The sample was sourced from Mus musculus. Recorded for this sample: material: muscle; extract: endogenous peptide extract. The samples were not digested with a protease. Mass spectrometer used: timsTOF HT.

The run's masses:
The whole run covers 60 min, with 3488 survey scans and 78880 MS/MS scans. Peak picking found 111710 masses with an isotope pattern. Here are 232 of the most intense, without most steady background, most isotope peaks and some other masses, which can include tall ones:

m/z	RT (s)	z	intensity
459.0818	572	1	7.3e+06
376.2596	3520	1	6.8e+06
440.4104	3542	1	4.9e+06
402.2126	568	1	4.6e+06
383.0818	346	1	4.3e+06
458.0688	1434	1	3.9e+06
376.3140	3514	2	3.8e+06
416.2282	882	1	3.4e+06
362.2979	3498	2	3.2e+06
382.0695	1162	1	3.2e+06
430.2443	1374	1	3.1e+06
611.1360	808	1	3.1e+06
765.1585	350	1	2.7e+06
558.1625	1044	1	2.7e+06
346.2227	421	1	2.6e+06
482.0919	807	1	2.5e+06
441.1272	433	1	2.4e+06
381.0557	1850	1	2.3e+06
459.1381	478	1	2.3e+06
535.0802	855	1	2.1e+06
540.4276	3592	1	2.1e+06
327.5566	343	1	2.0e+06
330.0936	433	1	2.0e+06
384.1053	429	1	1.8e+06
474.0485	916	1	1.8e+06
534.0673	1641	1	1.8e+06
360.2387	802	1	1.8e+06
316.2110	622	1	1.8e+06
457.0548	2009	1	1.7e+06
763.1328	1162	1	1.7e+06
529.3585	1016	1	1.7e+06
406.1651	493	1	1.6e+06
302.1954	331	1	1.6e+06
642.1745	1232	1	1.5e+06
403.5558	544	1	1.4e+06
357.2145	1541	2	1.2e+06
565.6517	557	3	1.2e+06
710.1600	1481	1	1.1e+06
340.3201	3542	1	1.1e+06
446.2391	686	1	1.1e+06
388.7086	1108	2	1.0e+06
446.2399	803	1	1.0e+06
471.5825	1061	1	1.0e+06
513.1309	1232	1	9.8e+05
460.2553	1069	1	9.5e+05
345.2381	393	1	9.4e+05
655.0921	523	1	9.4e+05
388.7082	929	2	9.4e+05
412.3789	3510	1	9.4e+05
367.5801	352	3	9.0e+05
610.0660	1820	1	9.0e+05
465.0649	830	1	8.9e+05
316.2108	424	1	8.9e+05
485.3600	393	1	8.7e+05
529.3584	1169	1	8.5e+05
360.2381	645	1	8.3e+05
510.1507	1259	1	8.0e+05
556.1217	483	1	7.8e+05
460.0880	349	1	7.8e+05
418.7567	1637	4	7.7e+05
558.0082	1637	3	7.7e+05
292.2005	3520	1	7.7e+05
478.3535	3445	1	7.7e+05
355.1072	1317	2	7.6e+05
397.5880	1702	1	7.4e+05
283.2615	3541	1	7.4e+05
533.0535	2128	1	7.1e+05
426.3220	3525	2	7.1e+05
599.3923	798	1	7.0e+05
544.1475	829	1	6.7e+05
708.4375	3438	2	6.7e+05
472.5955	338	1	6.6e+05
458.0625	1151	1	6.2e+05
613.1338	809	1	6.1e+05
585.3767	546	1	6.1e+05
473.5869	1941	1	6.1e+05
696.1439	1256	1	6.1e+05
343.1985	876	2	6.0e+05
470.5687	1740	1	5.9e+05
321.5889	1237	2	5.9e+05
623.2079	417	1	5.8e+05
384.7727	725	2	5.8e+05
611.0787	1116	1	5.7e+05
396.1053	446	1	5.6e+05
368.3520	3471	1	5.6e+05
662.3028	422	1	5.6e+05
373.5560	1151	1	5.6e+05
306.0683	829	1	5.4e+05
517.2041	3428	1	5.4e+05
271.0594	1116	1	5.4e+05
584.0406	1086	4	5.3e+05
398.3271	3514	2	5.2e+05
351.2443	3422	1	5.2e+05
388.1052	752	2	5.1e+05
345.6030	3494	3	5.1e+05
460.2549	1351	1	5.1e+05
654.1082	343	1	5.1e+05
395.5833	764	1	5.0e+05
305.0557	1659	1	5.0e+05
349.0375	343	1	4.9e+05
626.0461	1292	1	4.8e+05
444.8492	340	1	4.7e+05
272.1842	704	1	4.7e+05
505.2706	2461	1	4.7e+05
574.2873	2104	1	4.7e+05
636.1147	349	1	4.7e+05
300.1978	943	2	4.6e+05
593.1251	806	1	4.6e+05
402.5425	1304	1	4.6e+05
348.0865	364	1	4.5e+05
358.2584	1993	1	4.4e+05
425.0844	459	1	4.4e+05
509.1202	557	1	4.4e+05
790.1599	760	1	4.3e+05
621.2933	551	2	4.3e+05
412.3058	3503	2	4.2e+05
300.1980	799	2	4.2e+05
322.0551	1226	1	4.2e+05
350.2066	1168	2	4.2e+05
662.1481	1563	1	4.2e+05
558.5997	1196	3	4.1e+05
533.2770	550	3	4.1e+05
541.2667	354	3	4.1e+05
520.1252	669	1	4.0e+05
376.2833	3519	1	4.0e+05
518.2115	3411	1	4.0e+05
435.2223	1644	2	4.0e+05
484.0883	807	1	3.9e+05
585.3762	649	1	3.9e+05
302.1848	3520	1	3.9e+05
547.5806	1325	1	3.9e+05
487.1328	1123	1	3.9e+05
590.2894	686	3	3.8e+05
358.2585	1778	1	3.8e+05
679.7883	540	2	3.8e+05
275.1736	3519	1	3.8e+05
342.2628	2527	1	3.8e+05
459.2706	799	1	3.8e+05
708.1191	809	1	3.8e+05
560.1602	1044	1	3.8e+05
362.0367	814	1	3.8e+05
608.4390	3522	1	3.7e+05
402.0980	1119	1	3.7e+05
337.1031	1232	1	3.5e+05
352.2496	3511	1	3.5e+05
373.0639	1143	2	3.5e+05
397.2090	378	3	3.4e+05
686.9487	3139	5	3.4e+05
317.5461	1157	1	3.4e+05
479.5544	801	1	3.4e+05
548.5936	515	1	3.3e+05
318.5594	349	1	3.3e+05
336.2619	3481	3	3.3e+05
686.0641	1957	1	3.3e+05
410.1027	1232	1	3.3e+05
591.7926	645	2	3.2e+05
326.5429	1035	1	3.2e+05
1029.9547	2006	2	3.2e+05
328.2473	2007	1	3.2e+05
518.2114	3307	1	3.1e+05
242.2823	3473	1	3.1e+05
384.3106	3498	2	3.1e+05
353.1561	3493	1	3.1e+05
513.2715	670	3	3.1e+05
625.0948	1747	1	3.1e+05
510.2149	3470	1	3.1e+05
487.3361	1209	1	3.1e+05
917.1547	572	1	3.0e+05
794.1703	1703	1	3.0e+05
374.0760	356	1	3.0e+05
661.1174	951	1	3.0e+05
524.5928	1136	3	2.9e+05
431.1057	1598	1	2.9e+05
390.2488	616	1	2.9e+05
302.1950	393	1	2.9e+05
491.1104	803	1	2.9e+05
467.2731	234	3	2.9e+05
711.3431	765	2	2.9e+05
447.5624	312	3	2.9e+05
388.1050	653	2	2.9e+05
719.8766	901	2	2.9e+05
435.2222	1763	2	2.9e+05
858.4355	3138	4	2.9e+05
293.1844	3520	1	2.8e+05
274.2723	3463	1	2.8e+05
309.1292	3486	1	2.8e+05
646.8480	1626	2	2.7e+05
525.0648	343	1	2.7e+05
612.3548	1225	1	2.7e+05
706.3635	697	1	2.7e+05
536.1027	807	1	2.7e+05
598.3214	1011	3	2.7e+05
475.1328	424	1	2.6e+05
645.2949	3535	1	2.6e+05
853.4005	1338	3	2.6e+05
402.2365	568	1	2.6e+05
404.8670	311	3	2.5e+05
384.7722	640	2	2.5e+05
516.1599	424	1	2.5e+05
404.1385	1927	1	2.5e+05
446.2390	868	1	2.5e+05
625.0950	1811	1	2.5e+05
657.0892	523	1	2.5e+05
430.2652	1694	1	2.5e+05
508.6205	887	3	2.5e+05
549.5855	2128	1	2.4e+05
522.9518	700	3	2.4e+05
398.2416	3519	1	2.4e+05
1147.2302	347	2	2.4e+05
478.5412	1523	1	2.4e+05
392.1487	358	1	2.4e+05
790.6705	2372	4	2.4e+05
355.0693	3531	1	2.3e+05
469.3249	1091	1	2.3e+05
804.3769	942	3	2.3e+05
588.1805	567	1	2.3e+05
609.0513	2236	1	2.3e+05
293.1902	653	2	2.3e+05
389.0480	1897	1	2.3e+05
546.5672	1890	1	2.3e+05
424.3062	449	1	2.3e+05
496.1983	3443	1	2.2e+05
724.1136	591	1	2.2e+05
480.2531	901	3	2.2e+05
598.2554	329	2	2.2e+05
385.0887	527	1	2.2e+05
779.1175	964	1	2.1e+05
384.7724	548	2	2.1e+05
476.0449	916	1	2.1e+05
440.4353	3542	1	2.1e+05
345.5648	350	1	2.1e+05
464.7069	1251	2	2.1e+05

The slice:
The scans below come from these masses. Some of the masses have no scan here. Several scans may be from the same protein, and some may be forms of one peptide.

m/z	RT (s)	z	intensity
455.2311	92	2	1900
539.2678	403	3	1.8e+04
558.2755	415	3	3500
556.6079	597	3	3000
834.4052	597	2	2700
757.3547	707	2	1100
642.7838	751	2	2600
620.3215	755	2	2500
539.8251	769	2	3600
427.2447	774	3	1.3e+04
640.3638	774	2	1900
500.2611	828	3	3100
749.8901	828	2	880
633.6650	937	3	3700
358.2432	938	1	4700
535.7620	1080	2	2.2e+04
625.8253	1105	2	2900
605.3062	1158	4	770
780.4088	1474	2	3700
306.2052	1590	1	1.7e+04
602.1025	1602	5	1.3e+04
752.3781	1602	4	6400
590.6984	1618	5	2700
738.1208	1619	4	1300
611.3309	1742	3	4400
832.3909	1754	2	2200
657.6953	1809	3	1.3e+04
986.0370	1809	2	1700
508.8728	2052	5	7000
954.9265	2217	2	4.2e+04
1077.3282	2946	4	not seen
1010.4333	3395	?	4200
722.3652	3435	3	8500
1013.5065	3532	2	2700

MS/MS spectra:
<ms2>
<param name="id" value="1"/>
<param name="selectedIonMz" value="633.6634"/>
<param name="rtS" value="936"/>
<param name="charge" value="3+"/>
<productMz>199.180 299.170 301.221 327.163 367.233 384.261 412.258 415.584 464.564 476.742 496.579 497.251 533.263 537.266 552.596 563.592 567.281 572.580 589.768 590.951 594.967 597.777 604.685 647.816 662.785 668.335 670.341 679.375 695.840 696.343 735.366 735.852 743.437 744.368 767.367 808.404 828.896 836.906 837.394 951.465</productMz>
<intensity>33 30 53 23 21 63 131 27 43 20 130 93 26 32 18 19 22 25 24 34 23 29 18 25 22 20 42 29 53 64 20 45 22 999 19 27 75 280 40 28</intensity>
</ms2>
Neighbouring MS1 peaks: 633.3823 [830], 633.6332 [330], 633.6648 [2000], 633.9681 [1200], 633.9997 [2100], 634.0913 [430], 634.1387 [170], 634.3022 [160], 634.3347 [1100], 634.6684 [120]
Proposed peptides: {"LLGQPPVQDGSSKAQSMR": "90%"}
Assigned peaks:
| m/z | ion |
|---|---|
| 199.180 | a2 |
| 299.170 | int. LGQ |
| 384.261 | a4 |
| 412.258 | b4 |
| 537.266 | int. PPVQD |
| 597.777 | y11++ |
| 695.840 | y13++ |
| 696.343 | y13++ isotope |
| 735.366 | y14-H2O++ |
| 735.852 | y14-NH3++ |
| 744.368 | y14++ |
| 808.404 | y15++ |
| 836.906 | y16++ |
| 951.465 | y9 |

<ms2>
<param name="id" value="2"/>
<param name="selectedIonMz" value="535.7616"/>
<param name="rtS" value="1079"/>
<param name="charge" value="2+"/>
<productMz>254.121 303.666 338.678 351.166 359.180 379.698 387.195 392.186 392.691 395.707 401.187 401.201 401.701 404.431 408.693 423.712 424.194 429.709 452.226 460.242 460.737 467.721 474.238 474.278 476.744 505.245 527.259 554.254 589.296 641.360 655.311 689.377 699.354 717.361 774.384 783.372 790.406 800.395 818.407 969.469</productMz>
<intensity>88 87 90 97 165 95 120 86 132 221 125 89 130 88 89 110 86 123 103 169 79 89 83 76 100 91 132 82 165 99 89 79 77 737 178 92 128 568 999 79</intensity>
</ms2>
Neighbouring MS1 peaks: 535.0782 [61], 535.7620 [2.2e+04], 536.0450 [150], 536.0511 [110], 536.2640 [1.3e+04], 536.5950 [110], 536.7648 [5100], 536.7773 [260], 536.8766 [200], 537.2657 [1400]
Proposed peptides: {"TPKFDQTFS": "99%"}
Assigned peaks:
| m/z | ion |
|---|---|
| 359.180 | b6++ |
| 401.187 | b7-NH3++ |
| 474.238 | b8-H2O++ |
| 474.278 | b4 |
| 589.296 | b5 |
| 699.354 | b6-H2O |
| 717.361 | b6 |
| 790.406 | a7 |
| 800.395 | b7-H2O |
| 818.407 | b7 |
| 969.469 | y8 |

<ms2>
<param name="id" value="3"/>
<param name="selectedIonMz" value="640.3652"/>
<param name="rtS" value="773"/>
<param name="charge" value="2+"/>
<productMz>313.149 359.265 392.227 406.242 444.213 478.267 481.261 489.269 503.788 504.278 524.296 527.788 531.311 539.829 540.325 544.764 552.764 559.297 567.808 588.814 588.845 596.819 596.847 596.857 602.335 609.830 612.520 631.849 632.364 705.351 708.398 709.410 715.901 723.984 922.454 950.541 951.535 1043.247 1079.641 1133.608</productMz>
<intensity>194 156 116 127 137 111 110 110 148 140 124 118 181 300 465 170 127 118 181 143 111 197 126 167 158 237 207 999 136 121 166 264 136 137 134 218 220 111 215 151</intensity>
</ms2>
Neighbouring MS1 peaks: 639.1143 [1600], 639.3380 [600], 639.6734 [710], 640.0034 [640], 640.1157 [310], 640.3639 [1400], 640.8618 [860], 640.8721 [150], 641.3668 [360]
Proposed peptides: {"SNKNKYWLVK": "99%"}
Assigned peaks:
| m/z | ion |
|---|---|
| 313.149 | b3-NH3 |
| 359.265 | y3 |
| 444.213 | b4 |
| 531.311 | y8-NH3++ |
| 539.829 | y8++ |
| 596.847 | y9++ |
| 631.849 | prec-NH3++ |
| 708.398 | y5 |
| 950.541 | y7 |
| 1133.608 | b9 |

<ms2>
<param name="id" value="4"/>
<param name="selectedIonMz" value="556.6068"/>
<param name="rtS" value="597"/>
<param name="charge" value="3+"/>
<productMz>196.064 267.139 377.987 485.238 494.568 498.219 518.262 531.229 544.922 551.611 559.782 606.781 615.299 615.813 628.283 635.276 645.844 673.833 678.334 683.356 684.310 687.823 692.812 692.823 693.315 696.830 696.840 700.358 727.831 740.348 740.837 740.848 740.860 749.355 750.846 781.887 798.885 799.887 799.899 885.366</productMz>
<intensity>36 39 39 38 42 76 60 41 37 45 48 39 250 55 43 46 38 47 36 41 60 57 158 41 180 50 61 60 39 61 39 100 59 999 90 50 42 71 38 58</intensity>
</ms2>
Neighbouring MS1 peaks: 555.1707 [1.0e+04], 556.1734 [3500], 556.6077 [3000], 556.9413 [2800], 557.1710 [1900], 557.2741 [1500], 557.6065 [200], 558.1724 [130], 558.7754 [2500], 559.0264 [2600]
Proposed peptides: {"AVLENQKYSHTQYS": "99%"}
Assigned peaks:
| m/z | ion |
|---|---|
| 485.238 | int. LENQ |
| 498.219 | y4 |
| 628.283 | y10++ |
| 635.276 | y5 |
| 684.310 | y11-NH3++ |
| 692.812 | y11++ |
| 693.315 | y11++ isotope |
| 700.358 | b12++ |
| 740.348 | y12-H2O++ |
| 740.837 | y12-NH3++ |
| 740.848 | y12-H2O++ isotope |
| 749.355 | y12++ |
| 781.887 | b13++ |
| 798.885 | y13++ |
| 885.366 | y7 |

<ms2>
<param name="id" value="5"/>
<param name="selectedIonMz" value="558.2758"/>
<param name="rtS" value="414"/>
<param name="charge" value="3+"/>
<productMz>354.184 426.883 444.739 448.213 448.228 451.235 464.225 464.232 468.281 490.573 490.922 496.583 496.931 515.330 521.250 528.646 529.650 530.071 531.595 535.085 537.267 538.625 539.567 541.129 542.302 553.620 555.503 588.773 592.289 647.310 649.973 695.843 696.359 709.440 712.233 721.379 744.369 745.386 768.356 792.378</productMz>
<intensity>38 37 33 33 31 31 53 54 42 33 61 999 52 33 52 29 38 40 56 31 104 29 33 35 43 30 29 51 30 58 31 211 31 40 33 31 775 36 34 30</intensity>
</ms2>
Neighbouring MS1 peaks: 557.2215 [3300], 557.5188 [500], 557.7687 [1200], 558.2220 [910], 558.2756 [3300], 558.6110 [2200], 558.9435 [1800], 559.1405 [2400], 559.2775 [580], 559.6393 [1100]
Proposed peptides: {"GQPPVQDGSSKAQSMR": "90%"}
Assigned peaks:
| m/z | ion |
|---|---|
| 464.232 | y13+++ |
| 496.583 | y14+++ |
| 521.250 | y4 |
| 537.267 | int. PPVQD |
| 588.773 | y11-H2O++ |
| 592.289 | y5 |
| 647.310 | y12++ |
| 695.843 | y13++ |
| 744.369 | y14++ |

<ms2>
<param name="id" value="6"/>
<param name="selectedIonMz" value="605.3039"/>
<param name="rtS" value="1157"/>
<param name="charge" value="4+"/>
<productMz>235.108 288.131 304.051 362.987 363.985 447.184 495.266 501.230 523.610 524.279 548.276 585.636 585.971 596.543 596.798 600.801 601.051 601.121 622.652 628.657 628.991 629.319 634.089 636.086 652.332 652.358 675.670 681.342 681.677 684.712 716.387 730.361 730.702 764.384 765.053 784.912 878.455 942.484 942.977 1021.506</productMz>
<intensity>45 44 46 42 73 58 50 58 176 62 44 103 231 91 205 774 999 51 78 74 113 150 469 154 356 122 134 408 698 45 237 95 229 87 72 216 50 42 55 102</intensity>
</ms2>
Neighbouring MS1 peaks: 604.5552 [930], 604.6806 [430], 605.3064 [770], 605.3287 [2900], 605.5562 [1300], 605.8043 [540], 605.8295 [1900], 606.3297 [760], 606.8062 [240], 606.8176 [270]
Proposed peptides: {"QTFSAEWHQWKSTHRRLYG": "99%"}
Assigned peaks:
| m/z | ion |
|---|---|
| 235.108 | int. FS |
| 447.184 | b4-NH3 |
| 495.266 | y8++ |
| 523.610 | y12+++ |
| 585.636 | y13+++ |
| 600.801 | prec-H2O++++ |
| 601.051 | prec-NH3++++ |
| 628.657 | y14+++ |
| 628.991 | y14+++ isotope |
| 652.332 | y15+++ |
| 652.358 | y10++ |
| 681.342 | y16+++ |
| 681.677 | y16+++ isotope |
| 716.387 | y11++ |
| 730.361 | y17+++ |
| 730.702 | y17+++ isotope |
| 784.912 | y12++ |
| 942.484 | y14++ |
| 942.977 | y14++ isotope |
| 1021.506 | y16++ |

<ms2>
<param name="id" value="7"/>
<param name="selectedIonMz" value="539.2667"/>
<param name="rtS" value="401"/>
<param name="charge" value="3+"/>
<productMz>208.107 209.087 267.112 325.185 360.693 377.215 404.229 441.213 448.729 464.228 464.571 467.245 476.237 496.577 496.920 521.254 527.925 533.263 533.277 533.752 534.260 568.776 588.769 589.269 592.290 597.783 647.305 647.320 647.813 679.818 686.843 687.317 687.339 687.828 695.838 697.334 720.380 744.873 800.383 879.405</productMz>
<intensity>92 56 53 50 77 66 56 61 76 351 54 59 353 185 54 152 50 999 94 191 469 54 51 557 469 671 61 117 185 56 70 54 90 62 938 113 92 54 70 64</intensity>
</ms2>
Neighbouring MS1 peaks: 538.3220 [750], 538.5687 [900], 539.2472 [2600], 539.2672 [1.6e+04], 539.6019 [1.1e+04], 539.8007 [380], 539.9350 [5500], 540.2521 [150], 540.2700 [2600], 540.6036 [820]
Relative to scan 5, the neutral mass is about 57.03 Da lighter. The peaks in common include scan 5's y4, y5, y12++, y13++ and y13+++.
Proposed peptides: {"QPPVQDGSSKAQSMR": "99%"}
Assigned peaks:
| m/z | ion |
|---|---|
| 208.107 | b2-H2O |
| 325.185 | int. PVQ |
| 360.693 | y6++ |
| 404.229 | b4-H2O |
| 464.228 | y13+++ |
| 476.237 | y9++ |
| 521.254 | y4 |
| 533.263 | prec-H2O+++ |
| 533.277 | b5-NH3 |
| 533.752 | y10++ |
| 588.769 | y11-H2O++ |
| 589.269 | y11-NH3++ |
| 592.290 | y5 |
| 597.783 | y11++ |
| 647.305 | b13-NH3++ |
| 647.320 | y12++ |
| 686.843 | y13-H2O++ |
| 687.317 | y13-NH3++ |
| 687.339 | y13-H2O++ isotope |
| 695.838 | y13++ |
| 720.380 | y6 |

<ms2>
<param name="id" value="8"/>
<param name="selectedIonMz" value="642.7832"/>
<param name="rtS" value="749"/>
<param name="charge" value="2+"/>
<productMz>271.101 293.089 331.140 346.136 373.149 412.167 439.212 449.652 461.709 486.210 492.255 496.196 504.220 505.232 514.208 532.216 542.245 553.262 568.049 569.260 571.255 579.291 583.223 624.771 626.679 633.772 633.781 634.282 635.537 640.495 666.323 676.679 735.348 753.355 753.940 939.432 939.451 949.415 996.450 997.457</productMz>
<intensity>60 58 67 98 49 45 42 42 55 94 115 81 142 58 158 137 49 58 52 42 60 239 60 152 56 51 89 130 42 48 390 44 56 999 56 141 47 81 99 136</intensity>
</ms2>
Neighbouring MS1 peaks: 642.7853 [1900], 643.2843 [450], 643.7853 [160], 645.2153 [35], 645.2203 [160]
Proposed peptides: {"GSGSGWSSSRGPY": "99%"}
Assigned peaks:
| m/z | ion |
|---|---|
| 271.101 | b4-H2O |
| 331.140 | int. SGW |
| 346.136 | b5 |
| 461.709 | y8-NH3++ |
| 492.255 | y4 |
| 504.220 | a6 |
| 514.208 | b6-H2O |
| 532.216 | b6 |
| 542.245 | y10++ |
| 579.291 | y5 |
| 633.781 | prec-H2O++ |
| 634.282 | prec-NH3++ |
| 666.323 | y6 |
| 735.348 | y7-H2O |
| 753.355 | y7 |
| 939.432 | y8 |
| 949.415 | b10 |
| 996.450 | y9 |

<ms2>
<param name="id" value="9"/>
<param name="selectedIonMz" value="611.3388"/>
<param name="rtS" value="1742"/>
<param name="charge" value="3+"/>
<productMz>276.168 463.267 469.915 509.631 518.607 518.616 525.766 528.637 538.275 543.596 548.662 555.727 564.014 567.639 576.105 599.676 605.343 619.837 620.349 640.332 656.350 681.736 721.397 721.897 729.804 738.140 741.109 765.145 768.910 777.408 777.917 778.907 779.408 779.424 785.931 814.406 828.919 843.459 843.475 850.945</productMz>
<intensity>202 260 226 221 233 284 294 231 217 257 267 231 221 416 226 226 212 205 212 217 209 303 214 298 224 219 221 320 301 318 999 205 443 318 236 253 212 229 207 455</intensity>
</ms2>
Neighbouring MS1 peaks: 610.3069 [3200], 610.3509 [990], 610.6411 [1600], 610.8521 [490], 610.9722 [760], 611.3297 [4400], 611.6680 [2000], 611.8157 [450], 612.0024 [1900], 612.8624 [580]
Proposed peptides: {"FKDPNAPKRPPSAFFL": "80%"}
Assigned peaks:
| m/z | ion |
|---|---|
| 276.168 | b2 |
| 721.397 | y13++ |
| 721.897 | y13++ isotope |
| 777.408 | b14++ |
| 778.907 | y14++ |
| 850.945 | b15++ |

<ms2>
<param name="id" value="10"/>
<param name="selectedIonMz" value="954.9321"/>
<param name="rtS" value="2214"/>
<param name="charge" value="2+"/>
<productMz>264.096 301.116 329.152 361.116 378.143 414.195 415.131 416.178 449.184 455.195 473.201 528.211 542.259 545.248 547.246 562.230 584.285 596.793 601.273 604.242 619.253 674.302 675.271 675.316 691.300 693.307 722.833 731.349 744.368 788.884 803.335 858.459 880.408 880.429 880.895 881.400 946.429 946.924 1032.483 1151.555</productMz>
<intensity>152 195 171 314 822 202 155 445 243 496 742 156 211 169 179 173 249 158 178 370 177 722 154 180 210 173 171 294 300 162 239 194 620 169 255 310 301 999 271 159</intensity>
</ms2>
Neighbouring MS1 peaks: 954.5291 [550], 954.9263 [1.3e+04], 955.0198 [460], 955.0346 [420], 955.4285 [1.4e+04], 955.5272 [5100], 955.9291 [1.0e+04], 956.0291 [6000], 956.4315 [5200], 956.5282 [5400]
Proposed peptides: {"(ac)-AASGSGMAQKTWELANNM": "99%"}
Assigned peaks:
| m/z | ion |
|---|---|
| 264.096 | y2 |
| 329.152 | b4 |
| 361.116 | y3-NH3 |
| 378.143 | y3 |
| 416.178 | b5 |
| 449.184 | y4 |
| 455.195 | b6-H2O |
| 473.201 | b6 |
| 545.248 | y5-NH3 |
| 601.273 | b12-NH3++ |
| 604.242 | b7 |
| 674.302 | b13++ |
| 675.271 | b8 |
| 691.300 | y6 |
| 803.335 | b9 |
| 880.408 | b17++ |
| 946.429 | prec-NH3++ |
| 1032.483 | b11 |

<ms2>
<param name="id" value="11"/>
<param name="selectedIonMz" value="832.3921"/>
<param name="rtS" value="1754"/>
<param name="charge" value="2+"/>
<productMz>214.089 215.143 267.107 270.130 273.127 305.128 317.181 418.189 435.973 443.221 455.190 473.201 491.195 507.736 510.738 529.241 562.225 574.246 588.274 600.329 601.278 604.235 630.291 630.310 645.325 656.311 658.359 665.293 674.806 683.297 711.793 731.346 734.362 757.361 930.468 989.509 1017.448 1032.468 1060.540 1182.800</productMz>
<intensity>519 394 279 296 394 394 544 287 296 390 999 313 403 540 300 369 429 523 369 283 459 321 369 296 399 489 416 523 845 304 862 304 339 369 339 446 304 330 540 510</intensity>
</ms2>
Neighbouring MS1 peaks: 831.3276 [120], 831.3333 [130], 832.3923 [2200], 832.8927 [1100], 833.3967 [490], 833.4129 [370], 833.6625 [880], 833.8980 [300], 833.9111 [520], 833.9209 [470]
Against scan 10, this peptide measures about 245.08 Da lighter. Recurring here: that scan's b6, b7 and b11.
Proposed peptides: {"(ac)-AASGSGMAQKTWELAN": "90%"}
Assigned peaks:
| m/z | ion |
|---|---|
| 317.181 | y3 |
| 455.190 | b6-H2O |
| 473.201 | b6 |
| 507.736 | b11-H2O++ |
| 601.278 | b12-NH3++ |
| 604.235 | b7 |
| 665.293 | b13-H2O++ |
| 731.346 | y14-H2O++ |
| 757.361 | b15-H2O++ |
| 989.509 | y8 |
| 1032.468 | b11 |
| 1060.540 | y9 |

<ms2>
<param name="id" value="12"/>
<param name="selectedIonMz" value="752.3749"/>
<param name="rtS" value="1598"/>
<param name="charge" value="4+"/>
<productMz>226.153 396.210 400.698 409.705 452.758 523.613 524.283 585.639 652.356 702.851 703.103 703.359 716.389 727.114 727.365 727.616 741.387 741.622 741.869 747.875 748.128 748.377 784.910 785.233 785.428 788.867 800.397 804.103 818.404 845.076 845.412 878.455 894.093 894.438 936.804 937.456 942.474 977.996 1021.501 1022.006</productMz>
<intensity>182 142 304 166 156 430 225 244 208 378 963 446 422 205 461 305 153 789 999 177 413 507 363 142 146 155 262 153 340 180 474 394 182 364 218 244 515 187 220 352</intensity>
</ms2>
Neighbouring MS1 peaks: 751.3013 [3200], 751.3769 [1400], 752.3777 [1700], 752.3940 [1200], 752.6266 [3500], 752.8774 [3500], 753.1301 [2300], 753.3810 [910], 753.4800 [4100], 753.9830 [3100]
Relative to scan 6, this peptide measures about 588.28 Da heavier. The peaks in common include that scan's y10++, y11++, y12++, y12+++, y13+++, y14++ and y16++.
Proposed peptides: {"TPKFDQTFSAEWHQWKSTHRRLYG": "90%"}
Assigned peaks:
| m/z | ion |
|---|---|
| 400.698 | b7-H2O++ |
| 409.705 | b7++ |
| 523.613 | y12+++ |
| 585.639 | y13+++ |
| 652.356 | y10++ |
| 702.851 | y22++++ |
| 703.103 | y22++++ isotope |
| 703.359 | y22++++ 2nd isotope |
| 716.389 | y11++ |
| 727.114 | y23++++ |
| 727.365 | y23++++ isotope |
| 727.616 | y23++++ 2nd isotope |
| 747.875 | prec-H2O++++ |
| 748.128 | prec-NH3++++ |
| 748.377 | prec-NH3++++ isotope |
| 784.910 | y12++ |
| 800.397 | b7-H2O |
| 818.404 | b7 |
| 845.076 | y20+++ |
| 845.412 | y20+++ isotope |
| 894.093 | y21+++ |
| 936.804 | y22+++ |
| 942.474 | y14++ |
| 977.996 | y15++ |
| 1021.501 | y16++ |
| 1022.006 | y16++ isotope |

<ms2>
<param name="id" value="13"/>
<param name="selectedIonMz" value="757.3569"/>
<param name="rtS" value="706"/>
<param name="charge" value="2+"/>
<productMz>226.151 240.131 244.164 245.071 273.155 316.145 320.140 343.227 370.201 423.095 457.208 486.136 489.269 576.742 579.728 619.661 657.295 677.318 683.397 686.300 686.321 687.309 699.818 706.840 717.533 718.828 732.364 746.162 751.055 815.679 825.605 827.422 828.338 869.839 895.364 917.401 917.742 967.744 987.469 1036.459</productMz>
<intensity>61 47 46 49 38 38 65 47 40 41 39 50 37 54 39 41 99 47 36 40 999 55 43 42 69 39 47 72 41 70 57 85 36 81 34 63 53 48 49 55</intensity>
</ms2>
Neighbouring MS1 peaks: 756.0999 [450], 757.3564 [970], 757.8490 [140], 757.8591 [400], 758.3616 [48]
Proposed peptides: {"AAPASEAAEEEDVPK": "90%"}
Assigned peaks:
| m/z | ion |
|---|---|
| 240.131 | b3 |
| 244.164 | y2 |
| 677.318 | y13-H2O++ |
| 686.321 | y13++ |
| 987.469 | y9 |

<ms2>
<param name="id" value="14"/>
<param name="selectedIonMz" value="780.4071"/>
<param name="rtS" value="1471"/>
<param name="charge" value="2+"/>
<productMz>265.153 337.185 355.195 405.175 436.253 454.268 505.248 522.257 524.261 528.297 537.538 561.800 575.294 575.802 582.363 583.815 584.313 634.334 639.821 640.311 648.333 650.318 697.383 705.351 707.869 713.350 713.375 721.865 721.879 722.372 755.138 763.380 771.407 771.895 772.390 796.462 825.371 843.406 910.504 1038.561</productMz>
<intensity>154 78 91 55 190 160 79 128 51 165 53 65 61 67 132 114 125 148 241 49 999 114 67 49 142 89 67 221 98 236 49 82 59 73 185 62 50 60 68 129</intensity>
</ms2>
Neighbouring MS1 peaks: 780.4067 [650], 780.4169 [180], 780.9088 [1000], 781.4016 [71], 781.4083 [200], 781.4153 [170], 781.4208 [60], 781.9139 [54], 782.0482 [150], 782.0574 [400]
Proposed peptides: {"PGVTVKDVNQQEFV": "99%"}
Assigned peaks:
| m/z | ion |
|---|---|
| 265.153 | y2 |
| 337.185 | b4-H2O |
| 355.195 | b4 |
| 405.175 | int. QEF |
| 436.253 | b5-H2O |
| 454.268 | b5 |
| 522.257 | y4 |
| 575.294 | b11-NH3++ |
| 582.363 | b6 |
| 583.815 | b11++ |
| 584.313 | b11++ isotope |
| 639.821 | b12-NH3++ |
| 648.333 | b12++ |
| 650.318 | y5 |
| 697.383 | b7 |
| 713.350 | b13-NH3++ |
| 721.865 | b13++ |
| 722.372 | b13++ isotope |
| 771.407 | prec-H2O++ |
| 771.895 | prec-NH3++ |
| 796.462 | b8 |
| 910.504 | b9 |
| 1038.561 | b10 |

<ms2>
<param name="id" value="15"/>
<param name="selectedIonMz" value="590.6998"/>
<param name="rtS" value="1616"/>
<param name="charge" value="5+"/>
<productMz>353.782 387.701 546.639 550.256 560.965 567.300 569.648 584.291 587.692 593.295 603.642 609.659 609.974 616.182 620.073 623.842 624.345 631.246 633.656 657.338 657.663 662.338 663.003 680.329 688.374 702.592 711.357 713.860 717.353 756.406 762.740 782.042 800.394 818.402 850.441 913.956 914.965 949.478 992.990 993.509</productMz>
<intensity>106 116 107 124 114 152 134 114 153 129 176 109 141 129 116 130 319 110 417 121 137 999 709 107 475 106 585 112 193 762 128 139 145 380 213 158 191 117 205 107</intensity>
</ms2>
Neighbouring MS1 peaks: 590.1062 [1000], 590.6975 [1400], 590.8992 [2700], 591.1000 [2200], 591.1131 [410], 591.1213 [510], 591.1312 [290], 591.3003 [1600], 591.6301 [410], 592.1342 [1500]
Against scan 12, this peptide measures about 57.01 Da lighter. Shared peaks include that scan's b7. Moved by the same mass, divided by the ion's charge: scan 12's y10++ to 623.842 (y9++ here), y12++ to 756.406 (y11++ here), y14++ to 913.956 (y13++ here), y15++ to 949.478 (y14++ here), y16++ to 992.990 (y15++ here).
Proposed peptides: {"TPKFDQTFSAEWHQWKSTHRRLY": "90%"}
Assigned peaks:
| m/z | ion |
|---|---|
| 623.842 | y9++ |
| 662.338 | y15+++ |
| 711.357 | y16+++ |
| 717.353 | b6 |
| 756.406 | y11++ |
| 800.394 | b7-H2O |
| 818.402 | b7 |
| 913.956 | y13++ |
| 949.478 | y14++ |
| 992.990 | y15++ |

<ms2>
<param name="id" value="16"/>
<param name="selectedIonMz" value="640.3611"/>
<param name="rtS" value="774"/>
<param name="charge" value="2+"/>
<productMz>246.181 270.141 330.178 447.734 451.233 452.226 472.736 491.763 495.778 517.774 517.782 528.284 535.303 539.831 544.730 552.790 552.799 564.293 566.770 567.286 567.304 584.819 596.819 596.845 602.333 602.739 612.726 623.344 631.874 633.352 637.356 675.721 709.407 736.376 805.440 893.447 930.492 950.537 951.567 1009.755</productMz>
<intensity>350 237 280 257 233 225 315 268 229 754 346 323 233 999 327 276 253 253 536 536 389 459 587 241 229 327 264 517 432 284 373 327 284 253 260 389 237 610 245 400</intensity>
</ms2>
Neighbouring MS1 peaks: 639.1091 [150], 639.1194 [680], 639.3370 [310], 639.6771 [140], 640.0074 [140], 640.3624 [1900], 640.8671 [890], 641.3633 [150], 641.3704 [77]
The same precursor as scan 3 and at about the same time. Shared peaks include that scan's y7, y8++ and y9++.
Proposed peptides: {"SNKNKYWLVK": "95%"}
Assigned peaks:
| m/z | ion |
|---|---|
| 246.181 | y2 |
| 330.178 | b3 |
| 452.226 | b7-H2O++ |
| 517.774 | b8++ |
| 539.831 | y8++ |
| 567.304 | b9++ |
| 596.845 | y9++ |
| 950.537 | y7 |

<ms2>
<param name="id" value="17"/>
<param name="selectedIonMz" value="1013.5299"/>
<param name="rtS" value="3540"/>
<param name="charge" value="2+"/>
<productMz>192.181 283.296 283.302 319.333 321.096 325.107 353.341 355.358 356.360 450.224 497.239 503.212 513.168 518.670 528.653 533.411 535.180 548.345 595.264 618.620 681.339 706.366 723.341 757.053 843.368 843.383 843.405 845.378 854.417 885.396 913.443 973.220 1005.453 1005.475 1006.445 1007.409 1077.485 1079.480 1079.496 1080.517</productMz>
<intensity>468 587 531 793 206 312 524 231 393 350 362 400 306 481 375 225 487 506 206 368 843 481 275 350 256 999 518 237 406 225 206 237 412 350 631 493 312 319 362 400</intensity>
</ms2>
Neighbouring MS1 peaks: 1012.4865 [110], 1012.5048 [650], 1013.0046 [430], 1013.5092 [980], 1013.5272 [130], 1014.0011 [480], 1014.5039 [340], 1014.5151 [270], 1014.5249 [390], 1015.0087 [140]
Proposed peptides: none found

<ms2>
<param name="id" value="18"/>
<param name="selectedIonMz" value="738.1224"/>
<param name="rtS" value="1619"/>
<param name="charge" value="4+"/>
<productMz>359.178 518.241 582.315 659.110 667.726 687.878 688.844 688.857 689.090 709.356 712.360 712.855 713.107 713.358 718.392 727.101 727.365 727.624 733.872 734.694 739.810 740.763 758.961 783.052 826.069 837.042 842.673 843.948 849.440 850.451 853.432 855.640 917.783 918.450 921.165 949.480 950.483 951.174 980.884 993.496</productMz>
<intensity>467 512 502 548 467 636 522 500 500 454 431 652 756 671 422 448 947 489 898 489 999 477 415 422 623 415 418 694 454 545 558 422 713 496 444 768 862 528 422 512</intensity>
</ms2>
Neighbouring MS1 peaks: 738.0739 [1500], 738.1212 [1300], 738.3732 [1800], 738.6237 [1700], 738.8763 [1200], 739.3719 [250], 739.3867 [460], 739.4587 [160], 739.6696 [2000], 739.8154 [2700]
Against scan 12, the neutral mass is about 57.01 Da lighter. Moved by the same mass, divided by the ion's charge: that scan's y11++ to 687.878 (y10++ here), y15++ to 949.480 (y14++ here), y20+++ to 826.069 (y19+++ here), y22+++ to 917.783 (y21+++ here), y23++++ to 712.855 (y22++++ here).
Proposed peptides: {"TPKFDQTFSAEWHQWKSTHRRLY": "90%"}
Assigned peaks:
| m/z | ion |
|---|---|
| 359.178 | b6++ |
| 518.241 | b9-NH3++ |
| 687.878 | y10++ |
| 712.855 | y22++++ |
| 713.107 | y22++++ isotope |
| 713.358 | y22++++ 2nd isotope |
| 733.872 | prec-NH3++++ |
| 826.069 | y19+++ |
| 849.440 | y12++ |
| 917.783 | y21+++ |
| 949.480 | y14++ |

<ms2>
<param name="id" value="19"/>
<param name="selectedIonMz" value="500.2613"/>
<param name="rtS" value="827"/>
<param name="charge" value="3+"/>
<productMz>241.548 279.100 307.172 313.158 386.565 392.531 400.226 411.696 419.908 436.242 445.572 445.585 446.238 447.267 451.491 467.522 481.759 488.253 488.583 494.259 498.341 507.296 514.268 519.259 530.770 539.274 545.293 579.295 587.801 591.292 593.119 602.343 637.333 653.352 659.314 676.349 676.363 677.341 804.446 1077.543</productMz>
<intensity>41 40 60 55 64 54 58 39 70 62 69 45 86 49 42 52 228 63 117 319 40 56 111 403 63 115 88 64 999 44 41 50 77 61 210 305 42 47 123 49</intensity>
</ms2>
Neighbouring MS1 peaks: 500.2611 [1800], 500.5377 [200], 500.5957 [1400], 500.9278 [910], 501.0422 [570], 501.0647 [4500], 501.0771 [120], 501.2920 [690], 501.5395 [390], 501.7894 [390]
Proposed peptides: {"QPVPDASKQRLME": "99%"}
Assigned peaks:
| m/z | ion |
|---|---|
| 279.100 | y2 |
| 307.172 | b3-H2O |
| 446.238 | y7++ |
| 481.759 | y8++ |
| 494.259 | prec-H2O+++ |
| 519.259 | b5-H2O |
| 539.274 | y9++ |
| 545.293 | b10-H2O++ |
| 579.295 | y10-NH3++ |
| 587.801 | y10++ |
| 637.333 | y11++ |
| 659.314 | y5-NH3 |
| 676.349 | y5 |
| 676.363 | b12++ |
| 677.341 | y12-NH3++ |
| 804.446 | y6 |
| 1077.543 | y9 |

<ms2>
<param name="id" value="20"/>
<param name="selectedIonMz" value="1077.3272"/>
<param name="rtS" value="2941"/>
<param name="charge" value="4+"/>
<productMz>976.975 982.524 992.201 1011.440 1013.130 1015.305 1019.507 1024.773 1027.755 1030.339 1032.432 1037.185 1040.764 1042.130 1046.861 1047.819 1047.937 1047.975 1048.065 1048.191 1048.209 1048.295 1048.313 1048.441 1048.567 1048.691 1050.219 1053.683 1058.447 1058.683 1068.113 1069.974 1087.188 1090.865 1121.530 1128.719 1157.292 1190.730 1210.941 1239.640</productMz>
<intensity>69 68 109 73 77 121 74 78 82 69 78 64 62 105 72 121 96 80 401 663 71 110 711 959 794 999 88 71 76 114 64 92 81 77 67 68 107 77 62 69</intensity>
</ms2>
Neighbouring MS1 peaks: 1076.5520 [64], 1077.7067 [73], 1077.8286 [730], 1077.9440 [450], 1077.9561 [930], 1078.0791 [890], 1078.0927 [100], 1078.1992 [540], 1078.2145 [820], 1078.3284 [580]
Proposed peptides: no reliable match

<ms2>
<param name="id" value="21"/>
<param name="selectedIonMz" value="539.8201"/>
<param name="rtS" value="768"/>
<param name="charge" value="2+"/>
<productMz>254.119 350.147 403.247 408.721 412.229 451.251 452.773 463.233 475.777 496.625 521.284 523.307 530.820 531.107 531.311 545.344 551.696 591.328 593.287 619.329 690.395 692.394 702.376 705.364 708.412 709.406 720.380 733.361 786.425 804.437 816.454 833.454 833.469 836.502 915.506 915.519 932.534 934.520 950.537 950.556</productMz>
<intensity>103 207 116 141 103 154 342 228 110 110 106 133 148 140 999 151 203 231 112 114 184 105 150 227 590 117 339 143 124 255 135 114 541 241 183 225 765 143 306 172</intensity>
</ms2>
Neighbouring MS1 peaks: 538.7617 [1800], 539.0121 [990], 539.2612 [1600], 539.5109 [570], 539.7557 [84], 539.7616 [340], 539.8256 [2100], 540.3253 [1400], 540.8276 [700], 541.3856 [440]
Compared with scan 3, this peptide measures about 201.09 Da lighter. The peaks in common include scan 3's y5 and y7. Moved by the same mass: that scan's b9 to 932.534 (b7 here).
Proposed peptides: {"KNKYWLVK": "90%"}
Assigned peaks:
| m/z | ion |
|---|---|
| 350.147 | int. YW |
| 408.721 | b6-NH3++ |
| 463.233 | int. YWL |
| 475.777 | y7++ |
| 530.820 | prec-H2O++ |
| 531.311 | prec-NH3++ |
| 545.344 | y4 |
| 591.328 | int. KYWL |
| 702.376 | b5-H2O |
| 708.412 | y5 |
| 720.380 | b5 |
| 816.454 | b6-NH3 |
| 833.469 | b6 |
| 836.502 | y6 |
| 915.506 | b7-NH3 |
| 932.534 | b7 |
| 950.537 | y7 |

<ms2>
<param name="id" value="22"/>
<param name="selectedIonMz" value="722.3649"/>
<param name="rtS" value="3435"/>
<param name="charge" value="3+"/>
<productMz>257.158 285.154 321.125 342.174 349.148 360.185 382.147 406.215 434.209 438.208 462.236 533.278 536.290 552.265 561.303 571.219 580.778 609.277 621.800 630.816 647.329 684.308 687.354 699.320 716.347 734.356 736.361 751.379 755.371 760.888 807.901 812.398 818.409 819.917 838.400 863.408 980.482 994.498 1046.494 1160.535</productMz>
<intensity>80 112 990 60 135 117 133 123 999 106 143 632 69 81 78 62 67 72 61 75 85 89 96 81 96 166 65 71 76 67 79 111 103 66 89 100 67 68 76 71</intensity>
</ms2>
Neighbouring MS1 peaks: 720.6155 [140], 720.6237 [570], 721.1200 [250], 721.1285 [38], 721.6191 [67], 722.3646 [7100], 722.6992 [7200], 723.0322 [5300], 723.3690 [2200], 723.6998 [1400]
Proposed peptides: {"GAGGKGNRFFLANDNRAPVTC": "35%", "AAAAAAAAAFGDEEKKMAAGKASG": "15%"}
The evidence is split between these peptides.
Assigned peaks (first sequence):
| m/z | ion |
|---|---|
| 438.208 | y8++ |
| 716.347 | prec-H2O+++ |
| 734.356 | y13++ |
| 751.379 | b15-H2O++ |
| 812.398 | y14++ |

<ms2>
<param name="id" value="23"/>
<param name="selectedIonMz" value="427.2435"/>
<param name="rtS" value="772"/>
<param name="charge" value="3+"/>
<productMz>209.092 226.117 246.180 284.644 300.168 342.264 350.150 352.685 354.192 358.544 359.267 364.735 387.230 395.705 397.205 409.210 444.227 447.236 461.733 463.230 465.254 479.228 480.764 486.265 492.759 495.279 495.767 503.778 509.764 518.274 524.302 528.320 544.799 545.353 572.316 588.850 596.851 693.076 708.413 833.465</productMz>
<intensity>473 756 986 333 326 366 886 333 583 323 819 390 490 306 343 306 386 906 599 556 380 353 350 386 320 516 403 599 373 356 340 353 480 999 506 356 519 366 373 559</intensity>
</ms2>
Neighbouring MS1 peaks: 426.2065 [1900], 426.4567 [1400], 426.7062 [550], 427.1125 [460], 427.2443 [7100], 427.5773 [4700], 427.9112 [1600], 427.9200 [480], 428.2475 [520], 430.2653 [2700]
Same neutral mass as scan 3, at another charge and at about the same time. The peaks in common include scan 3's y3, y5 and y9++.
Proposed peptides: {"SNKNKYWLVK": "99%"}
Assigned peaks:
| m/z | ion |
|---|---|
| 246.180 | y2 |
| 359.267 | y3 |
| 444.227 | b4 |
| 528.320 | y4-NH3 |
| 545.353 | y4 |
| 572.316 | b5 |
| 596.851 | y9++ |
| 708.413 | y5 |

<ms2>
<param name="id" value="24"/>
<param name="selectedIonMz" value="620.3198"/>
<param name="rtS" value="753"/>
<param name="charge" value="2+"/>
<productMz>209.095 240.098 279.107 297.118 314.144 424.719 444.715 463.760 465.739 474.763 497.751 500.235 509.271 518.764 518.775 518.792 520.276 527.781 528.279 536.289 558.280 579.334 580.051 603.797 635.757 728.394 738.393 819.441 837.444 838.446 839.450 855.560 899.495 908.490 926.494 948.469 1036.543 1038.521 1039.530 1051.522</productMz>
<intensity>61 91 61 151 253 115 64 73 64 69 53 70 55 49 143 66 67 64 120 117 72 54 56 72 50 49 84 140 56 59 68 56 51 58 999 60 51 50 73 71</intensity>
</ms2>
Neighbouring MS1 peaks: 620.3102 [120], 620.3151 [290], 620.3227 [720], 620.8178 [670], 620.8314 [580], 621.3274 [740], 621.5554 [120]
Proposed peptides: {"GQQPTSLHTTVA": "90%"}
Assigned peaks:
| m/z | ion |
|---|---|
| 297.118 | b3-NH3 |
| 314.144 | b3 |
| 518.775 | y10-H2O++ |
| 527.781 | y10++ |
| 528.279 | y5 |
| 728.394 | y7 |
| 908.490 | y9-H2O |
| 926.494 | y9 |
| 1036.543 | y10-H2O |
| 1051.522 | b10 |

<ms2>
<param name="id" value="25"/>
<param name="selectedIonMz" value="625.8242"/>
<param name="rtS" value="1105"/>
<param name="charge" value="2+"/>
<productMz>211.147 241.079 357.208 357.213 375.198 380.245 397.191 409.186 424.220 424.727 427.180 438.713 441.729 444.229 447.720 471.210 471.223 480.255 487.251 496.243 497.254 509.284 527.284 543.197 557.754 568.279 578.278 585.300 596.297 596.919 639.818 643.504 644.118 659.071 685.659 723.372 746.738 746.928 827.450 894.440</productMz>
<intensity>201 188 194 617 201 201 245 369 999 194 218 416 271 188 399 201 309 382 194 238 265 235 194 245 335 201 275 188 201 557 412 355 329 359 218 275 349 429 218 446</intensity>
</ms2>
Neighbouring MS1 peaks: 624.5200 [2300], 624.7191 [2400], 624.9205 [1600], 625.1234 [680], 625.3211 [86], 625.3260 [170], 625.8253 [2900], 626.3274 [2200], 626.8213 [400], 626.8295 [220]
Proposed peptides: {"PTPQPGTGGTPLAG": "60%"}
Assigned peaks:
| m/z | ion |
|---|---|
| 357.213 | y4 |
| 424.220 | b4 |
| 894.440 | b10 |

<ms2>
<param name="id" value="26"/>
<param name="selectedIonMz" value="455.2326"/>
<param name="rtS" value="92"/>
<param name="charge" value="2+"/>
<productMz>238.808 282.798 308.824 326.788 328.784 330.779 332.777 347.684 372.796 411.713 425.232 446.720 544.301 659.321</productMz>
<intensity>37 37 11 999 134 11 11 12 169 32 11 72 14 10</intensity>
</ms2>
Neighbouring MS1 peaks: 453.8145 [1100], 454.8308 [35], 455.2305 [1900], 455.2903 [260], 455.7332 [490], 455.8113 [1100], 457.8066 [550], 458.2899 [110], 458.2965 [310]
Proposed peptides: unassigned

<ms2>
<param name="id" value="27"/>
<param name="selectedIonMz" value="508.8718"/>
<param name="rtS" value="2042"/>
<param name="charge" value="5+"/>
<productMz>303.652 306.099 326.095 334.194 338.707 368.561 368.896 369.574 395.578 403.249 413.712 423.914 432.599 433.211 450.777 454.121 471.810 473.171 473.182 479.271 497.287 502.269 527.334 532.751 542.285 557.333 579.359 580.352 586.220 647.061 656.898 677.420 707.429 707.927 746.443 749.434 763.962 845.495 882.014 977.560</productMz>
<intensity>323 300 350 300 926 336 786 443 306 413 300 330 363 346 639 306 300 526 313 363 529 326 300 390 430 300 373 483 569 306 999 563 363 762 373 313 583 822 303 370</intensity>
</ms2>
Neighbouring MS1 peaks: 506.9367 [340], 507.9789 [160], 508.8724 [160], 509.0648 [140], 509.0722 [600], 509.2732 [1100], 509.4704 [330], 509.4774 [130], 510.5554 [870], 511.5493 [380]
Proposed peptides: unassigned

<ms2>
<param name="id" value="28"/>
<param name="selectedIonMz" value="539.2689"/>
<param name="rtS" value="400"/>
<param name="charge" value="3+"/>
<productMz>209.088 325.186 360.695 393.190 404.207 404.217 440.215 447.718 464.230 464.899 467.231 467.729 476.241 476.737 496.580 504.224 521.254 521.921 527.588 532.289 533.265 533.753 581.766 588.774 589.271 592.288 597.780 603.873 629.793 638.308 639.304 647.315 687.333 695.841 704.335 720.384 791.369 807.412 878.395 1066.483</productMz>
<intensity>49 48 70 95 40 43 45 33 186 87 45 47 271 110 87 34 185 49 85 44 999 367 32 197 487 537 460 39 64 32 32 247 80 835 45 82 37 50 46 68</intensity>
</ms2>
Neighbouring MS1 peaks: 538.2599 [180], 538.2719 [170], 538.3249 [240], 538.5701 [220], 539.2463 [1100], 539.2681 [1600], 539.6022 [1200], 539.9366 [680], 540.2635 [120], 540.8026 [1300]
Same precursor as scan 7 and at about the same time. The peaks in common include scan 7's y6, y6++, y9++, y10++, y11++, y12++, y13++ and y13+++.
Proposed peptides: {"QPPVQDGSSKAQSMR": "99%"}
Assigned peaks:
| m/z | ion |
|---|---|
| 209.088 | b2-NH3 |
| 325.186 | int. PVQ |
| 360.695 | y6++ |
| 393.190 | y3 |
| 404.207 | y7++ |
| 440.215 | int. PVQD |
| 447.718 | y8++ |
| 464.230 | y13+++ |
| 467.231 | y9-H2O++ |
| 467.729 | y9-NH3++ |
| 476.241 | y9++ |
| 496.580 | y14+++ |
| 504.224 | y4-NH3 |
| 521.254 | y4 |
| 532.289 | b5-H2O |
| 533.265 | prec-H2O+++ |
| 533.753 | y10++ |
| 588.774 | y11-H2O++ |
| 589.271 | y11-NH3++ |
| 592.288 | y5 |
| 597.780 | y11++ |
| 638.308 | y12-H2O++ |
| 647.315 | y12++ |
| 687.333 | y13-NH3++ |
| 695.841 | y13++ |
| 704.335 | b7-H2O |
| 720.384 | y6 |
| 791.369 | b8-H2O |
| 807.412 | y7 |
| 878.395 | b9-H2O |
| 1066.483 | y10 |

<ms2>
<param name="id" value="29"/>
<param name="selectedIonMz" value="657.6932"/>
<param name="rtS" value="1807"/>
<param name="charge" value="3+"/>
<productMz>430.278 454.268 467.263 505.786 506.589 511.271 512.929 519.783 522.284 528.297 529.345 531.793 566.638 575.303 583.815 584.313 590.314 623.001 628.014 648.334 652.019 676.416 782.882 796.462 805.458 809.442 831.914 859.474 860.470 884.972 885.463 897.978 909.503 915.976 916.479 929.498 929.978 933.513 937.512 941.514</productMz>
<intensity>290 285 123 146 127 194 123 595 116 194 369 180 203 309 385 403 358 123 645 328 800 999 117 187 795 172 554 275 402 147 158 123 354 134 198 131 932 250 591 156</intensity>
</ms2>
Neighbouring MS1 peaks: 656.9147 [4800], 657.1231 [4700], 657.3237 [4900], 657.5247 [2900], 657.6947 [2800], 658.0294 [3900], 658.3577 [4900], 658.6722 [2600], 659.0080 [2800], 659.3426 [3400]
Against scan 14, the neutral mass is about 411.26 Da heavier. Recurring here: scan 14's b5, b8, b11++ and b12++. Shifted by that mass: that scan's y2 to 676.416 (y6 here), y4 to 933.513 (y8 here).
Proposed peptides: {"PGVTVKDVNQQEFVRALA": "99%"}
Assigned peaks:
| m/z | ion |
|---|---|
| 430.278 | y4 |
| 454.268 | b5 |
| 467.263 | y8++ |
| 511.271 | b10-NH3++ |
| 519.783 | b10++ |
| 522.284 | y9-H2O++ |
| 529.345 | y5 |
| 575.303 | b11-NH3++ |
| 583.815 | b11++ |
| 584.313 | b11++ isotope |
| 648.334 | b12++ |
| 652.019 | prec-NH3+++ |
| 676.416 | y6 |
| 796.462 | b8 |
| 805.458 | y7 |
| 859.474 | y15++ |
| 884.972 | b16++ |
| 933.513 | y8 |
| 937.512 | y17++ |
| 941.514 | b17++ |

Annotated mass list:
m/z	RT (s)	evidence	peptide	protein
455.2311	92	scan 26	unknown	-
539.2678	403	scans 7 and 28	QPPVQDGSSKAQSMR	Alpk3
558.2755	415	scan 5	GQPPVQDGSSKAQSMR	Alpk3
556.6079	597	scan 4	AVLENQKYSHTQYS	Cdv3
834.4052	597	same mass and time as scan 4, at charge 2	AVLENQKYSHTQYS	Cdv3
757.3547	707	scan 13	AAPASEAAEEEDVPK	Mrpl12
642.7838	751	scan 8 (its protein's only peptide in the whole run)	GSGSGWSSSRGPY	HRNR of Homo sapiens, a contaminant (rests on one peptide)
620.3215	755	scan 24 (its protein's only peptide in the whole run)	GQQPTSLHTTVA	Cnot4 (rests on one peptide)
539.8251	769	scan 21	KNKYWLVK	Ctsl
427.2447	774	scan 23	SNKNKYWLVK	Ctsl
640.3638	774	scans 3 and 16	SNKNKYWLVK	Ctsl
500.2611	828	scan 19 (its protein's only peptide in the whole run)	QPVPDASKQRLME	Pdlim7 (rests on one peptide)
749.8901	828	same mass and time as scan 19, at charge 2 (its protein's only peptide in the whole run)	QPVPDASKQRLME	Pdlim7 (rests on one peptide)
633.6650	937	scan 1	LLGQPPVQDGSSKAQSMR	Alpk3
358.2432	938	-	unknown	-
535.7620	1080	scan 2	TPKFDQTFS	Ctsl
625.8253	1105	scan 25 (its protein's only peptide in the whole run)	PTPQPGTGGTPLAG (uncertain)	Pdk2, if the peptide is right (rests on one peptide)
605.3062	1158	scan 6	QTFSAEWHQWKSTHRRLYG	Ctsl
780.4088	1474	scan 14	PGVTVKDVNQQEFV	Rps19
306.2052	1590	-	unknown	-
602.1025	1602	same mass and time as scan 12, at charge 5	TPKFDQTFSAEWHQWKSTHRRLYG	Ctsl
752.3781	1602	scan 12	TPKFDQTFSAEWHQWKSTHRRLYG	Ctsl
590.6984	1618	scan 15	TPKFDQTFSAEWHQWKSTHRRLY	Ctsl
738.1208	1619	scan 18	TPKFDQTFSAEWHQWKSTHRRLY	Ctsl
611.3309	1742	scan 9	FKDPNAPKRPPSAFFL (uncertain)	Hmgb1, if the peptide is right
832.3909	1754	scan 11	(ac)-AASGSGMAQKTWELAN	Cops5
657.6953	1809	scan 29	PGVTVKDVNQQEFVRALA	Rps19
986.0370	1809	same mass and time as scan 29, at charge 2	PGVTVKDVNQQEFVRALA	Rps19
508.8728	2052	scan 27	unknown	-
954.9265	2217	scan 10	(ac)-AASGSGMAQKTWELANNM	Cops5
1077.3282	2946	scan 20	unknown	-
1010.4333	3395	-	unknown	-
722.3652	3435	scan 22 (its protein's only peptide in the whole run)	GAGGKGNRFFLANDNRAPVTC (only a guess)	Mtg2, if the peptide is right (rests on one peptide)
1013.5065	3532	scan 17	unknown	-

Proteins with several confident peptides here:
- Scans 1, 5, 7 and 28: 3 peptides of Alpha-protein kinase 3 (Alpk3, Q924C5). These scans cover residues 1663-1680 of its 1680 residues.
- Scans 2, 3, 6, 12, 15, 16, 18, 21 and 23: 6 peptides of Procathepsin L (Ctsl, P06797). These scans cover residues 18-41 and 290-299 of its 334 residues.
- Scans 10 and 11: 2 peptides of COP9 signalosome complex subunit 5 (Cops5, O35864). These scans cover residues 2-19 of its 334 residues.
- Scans 14 and 29: 2 peptides of Small ribosomal subunit protein eS19 (Rps19, Q9CZX8). These scans cover residues 2-19 of its 145 residues.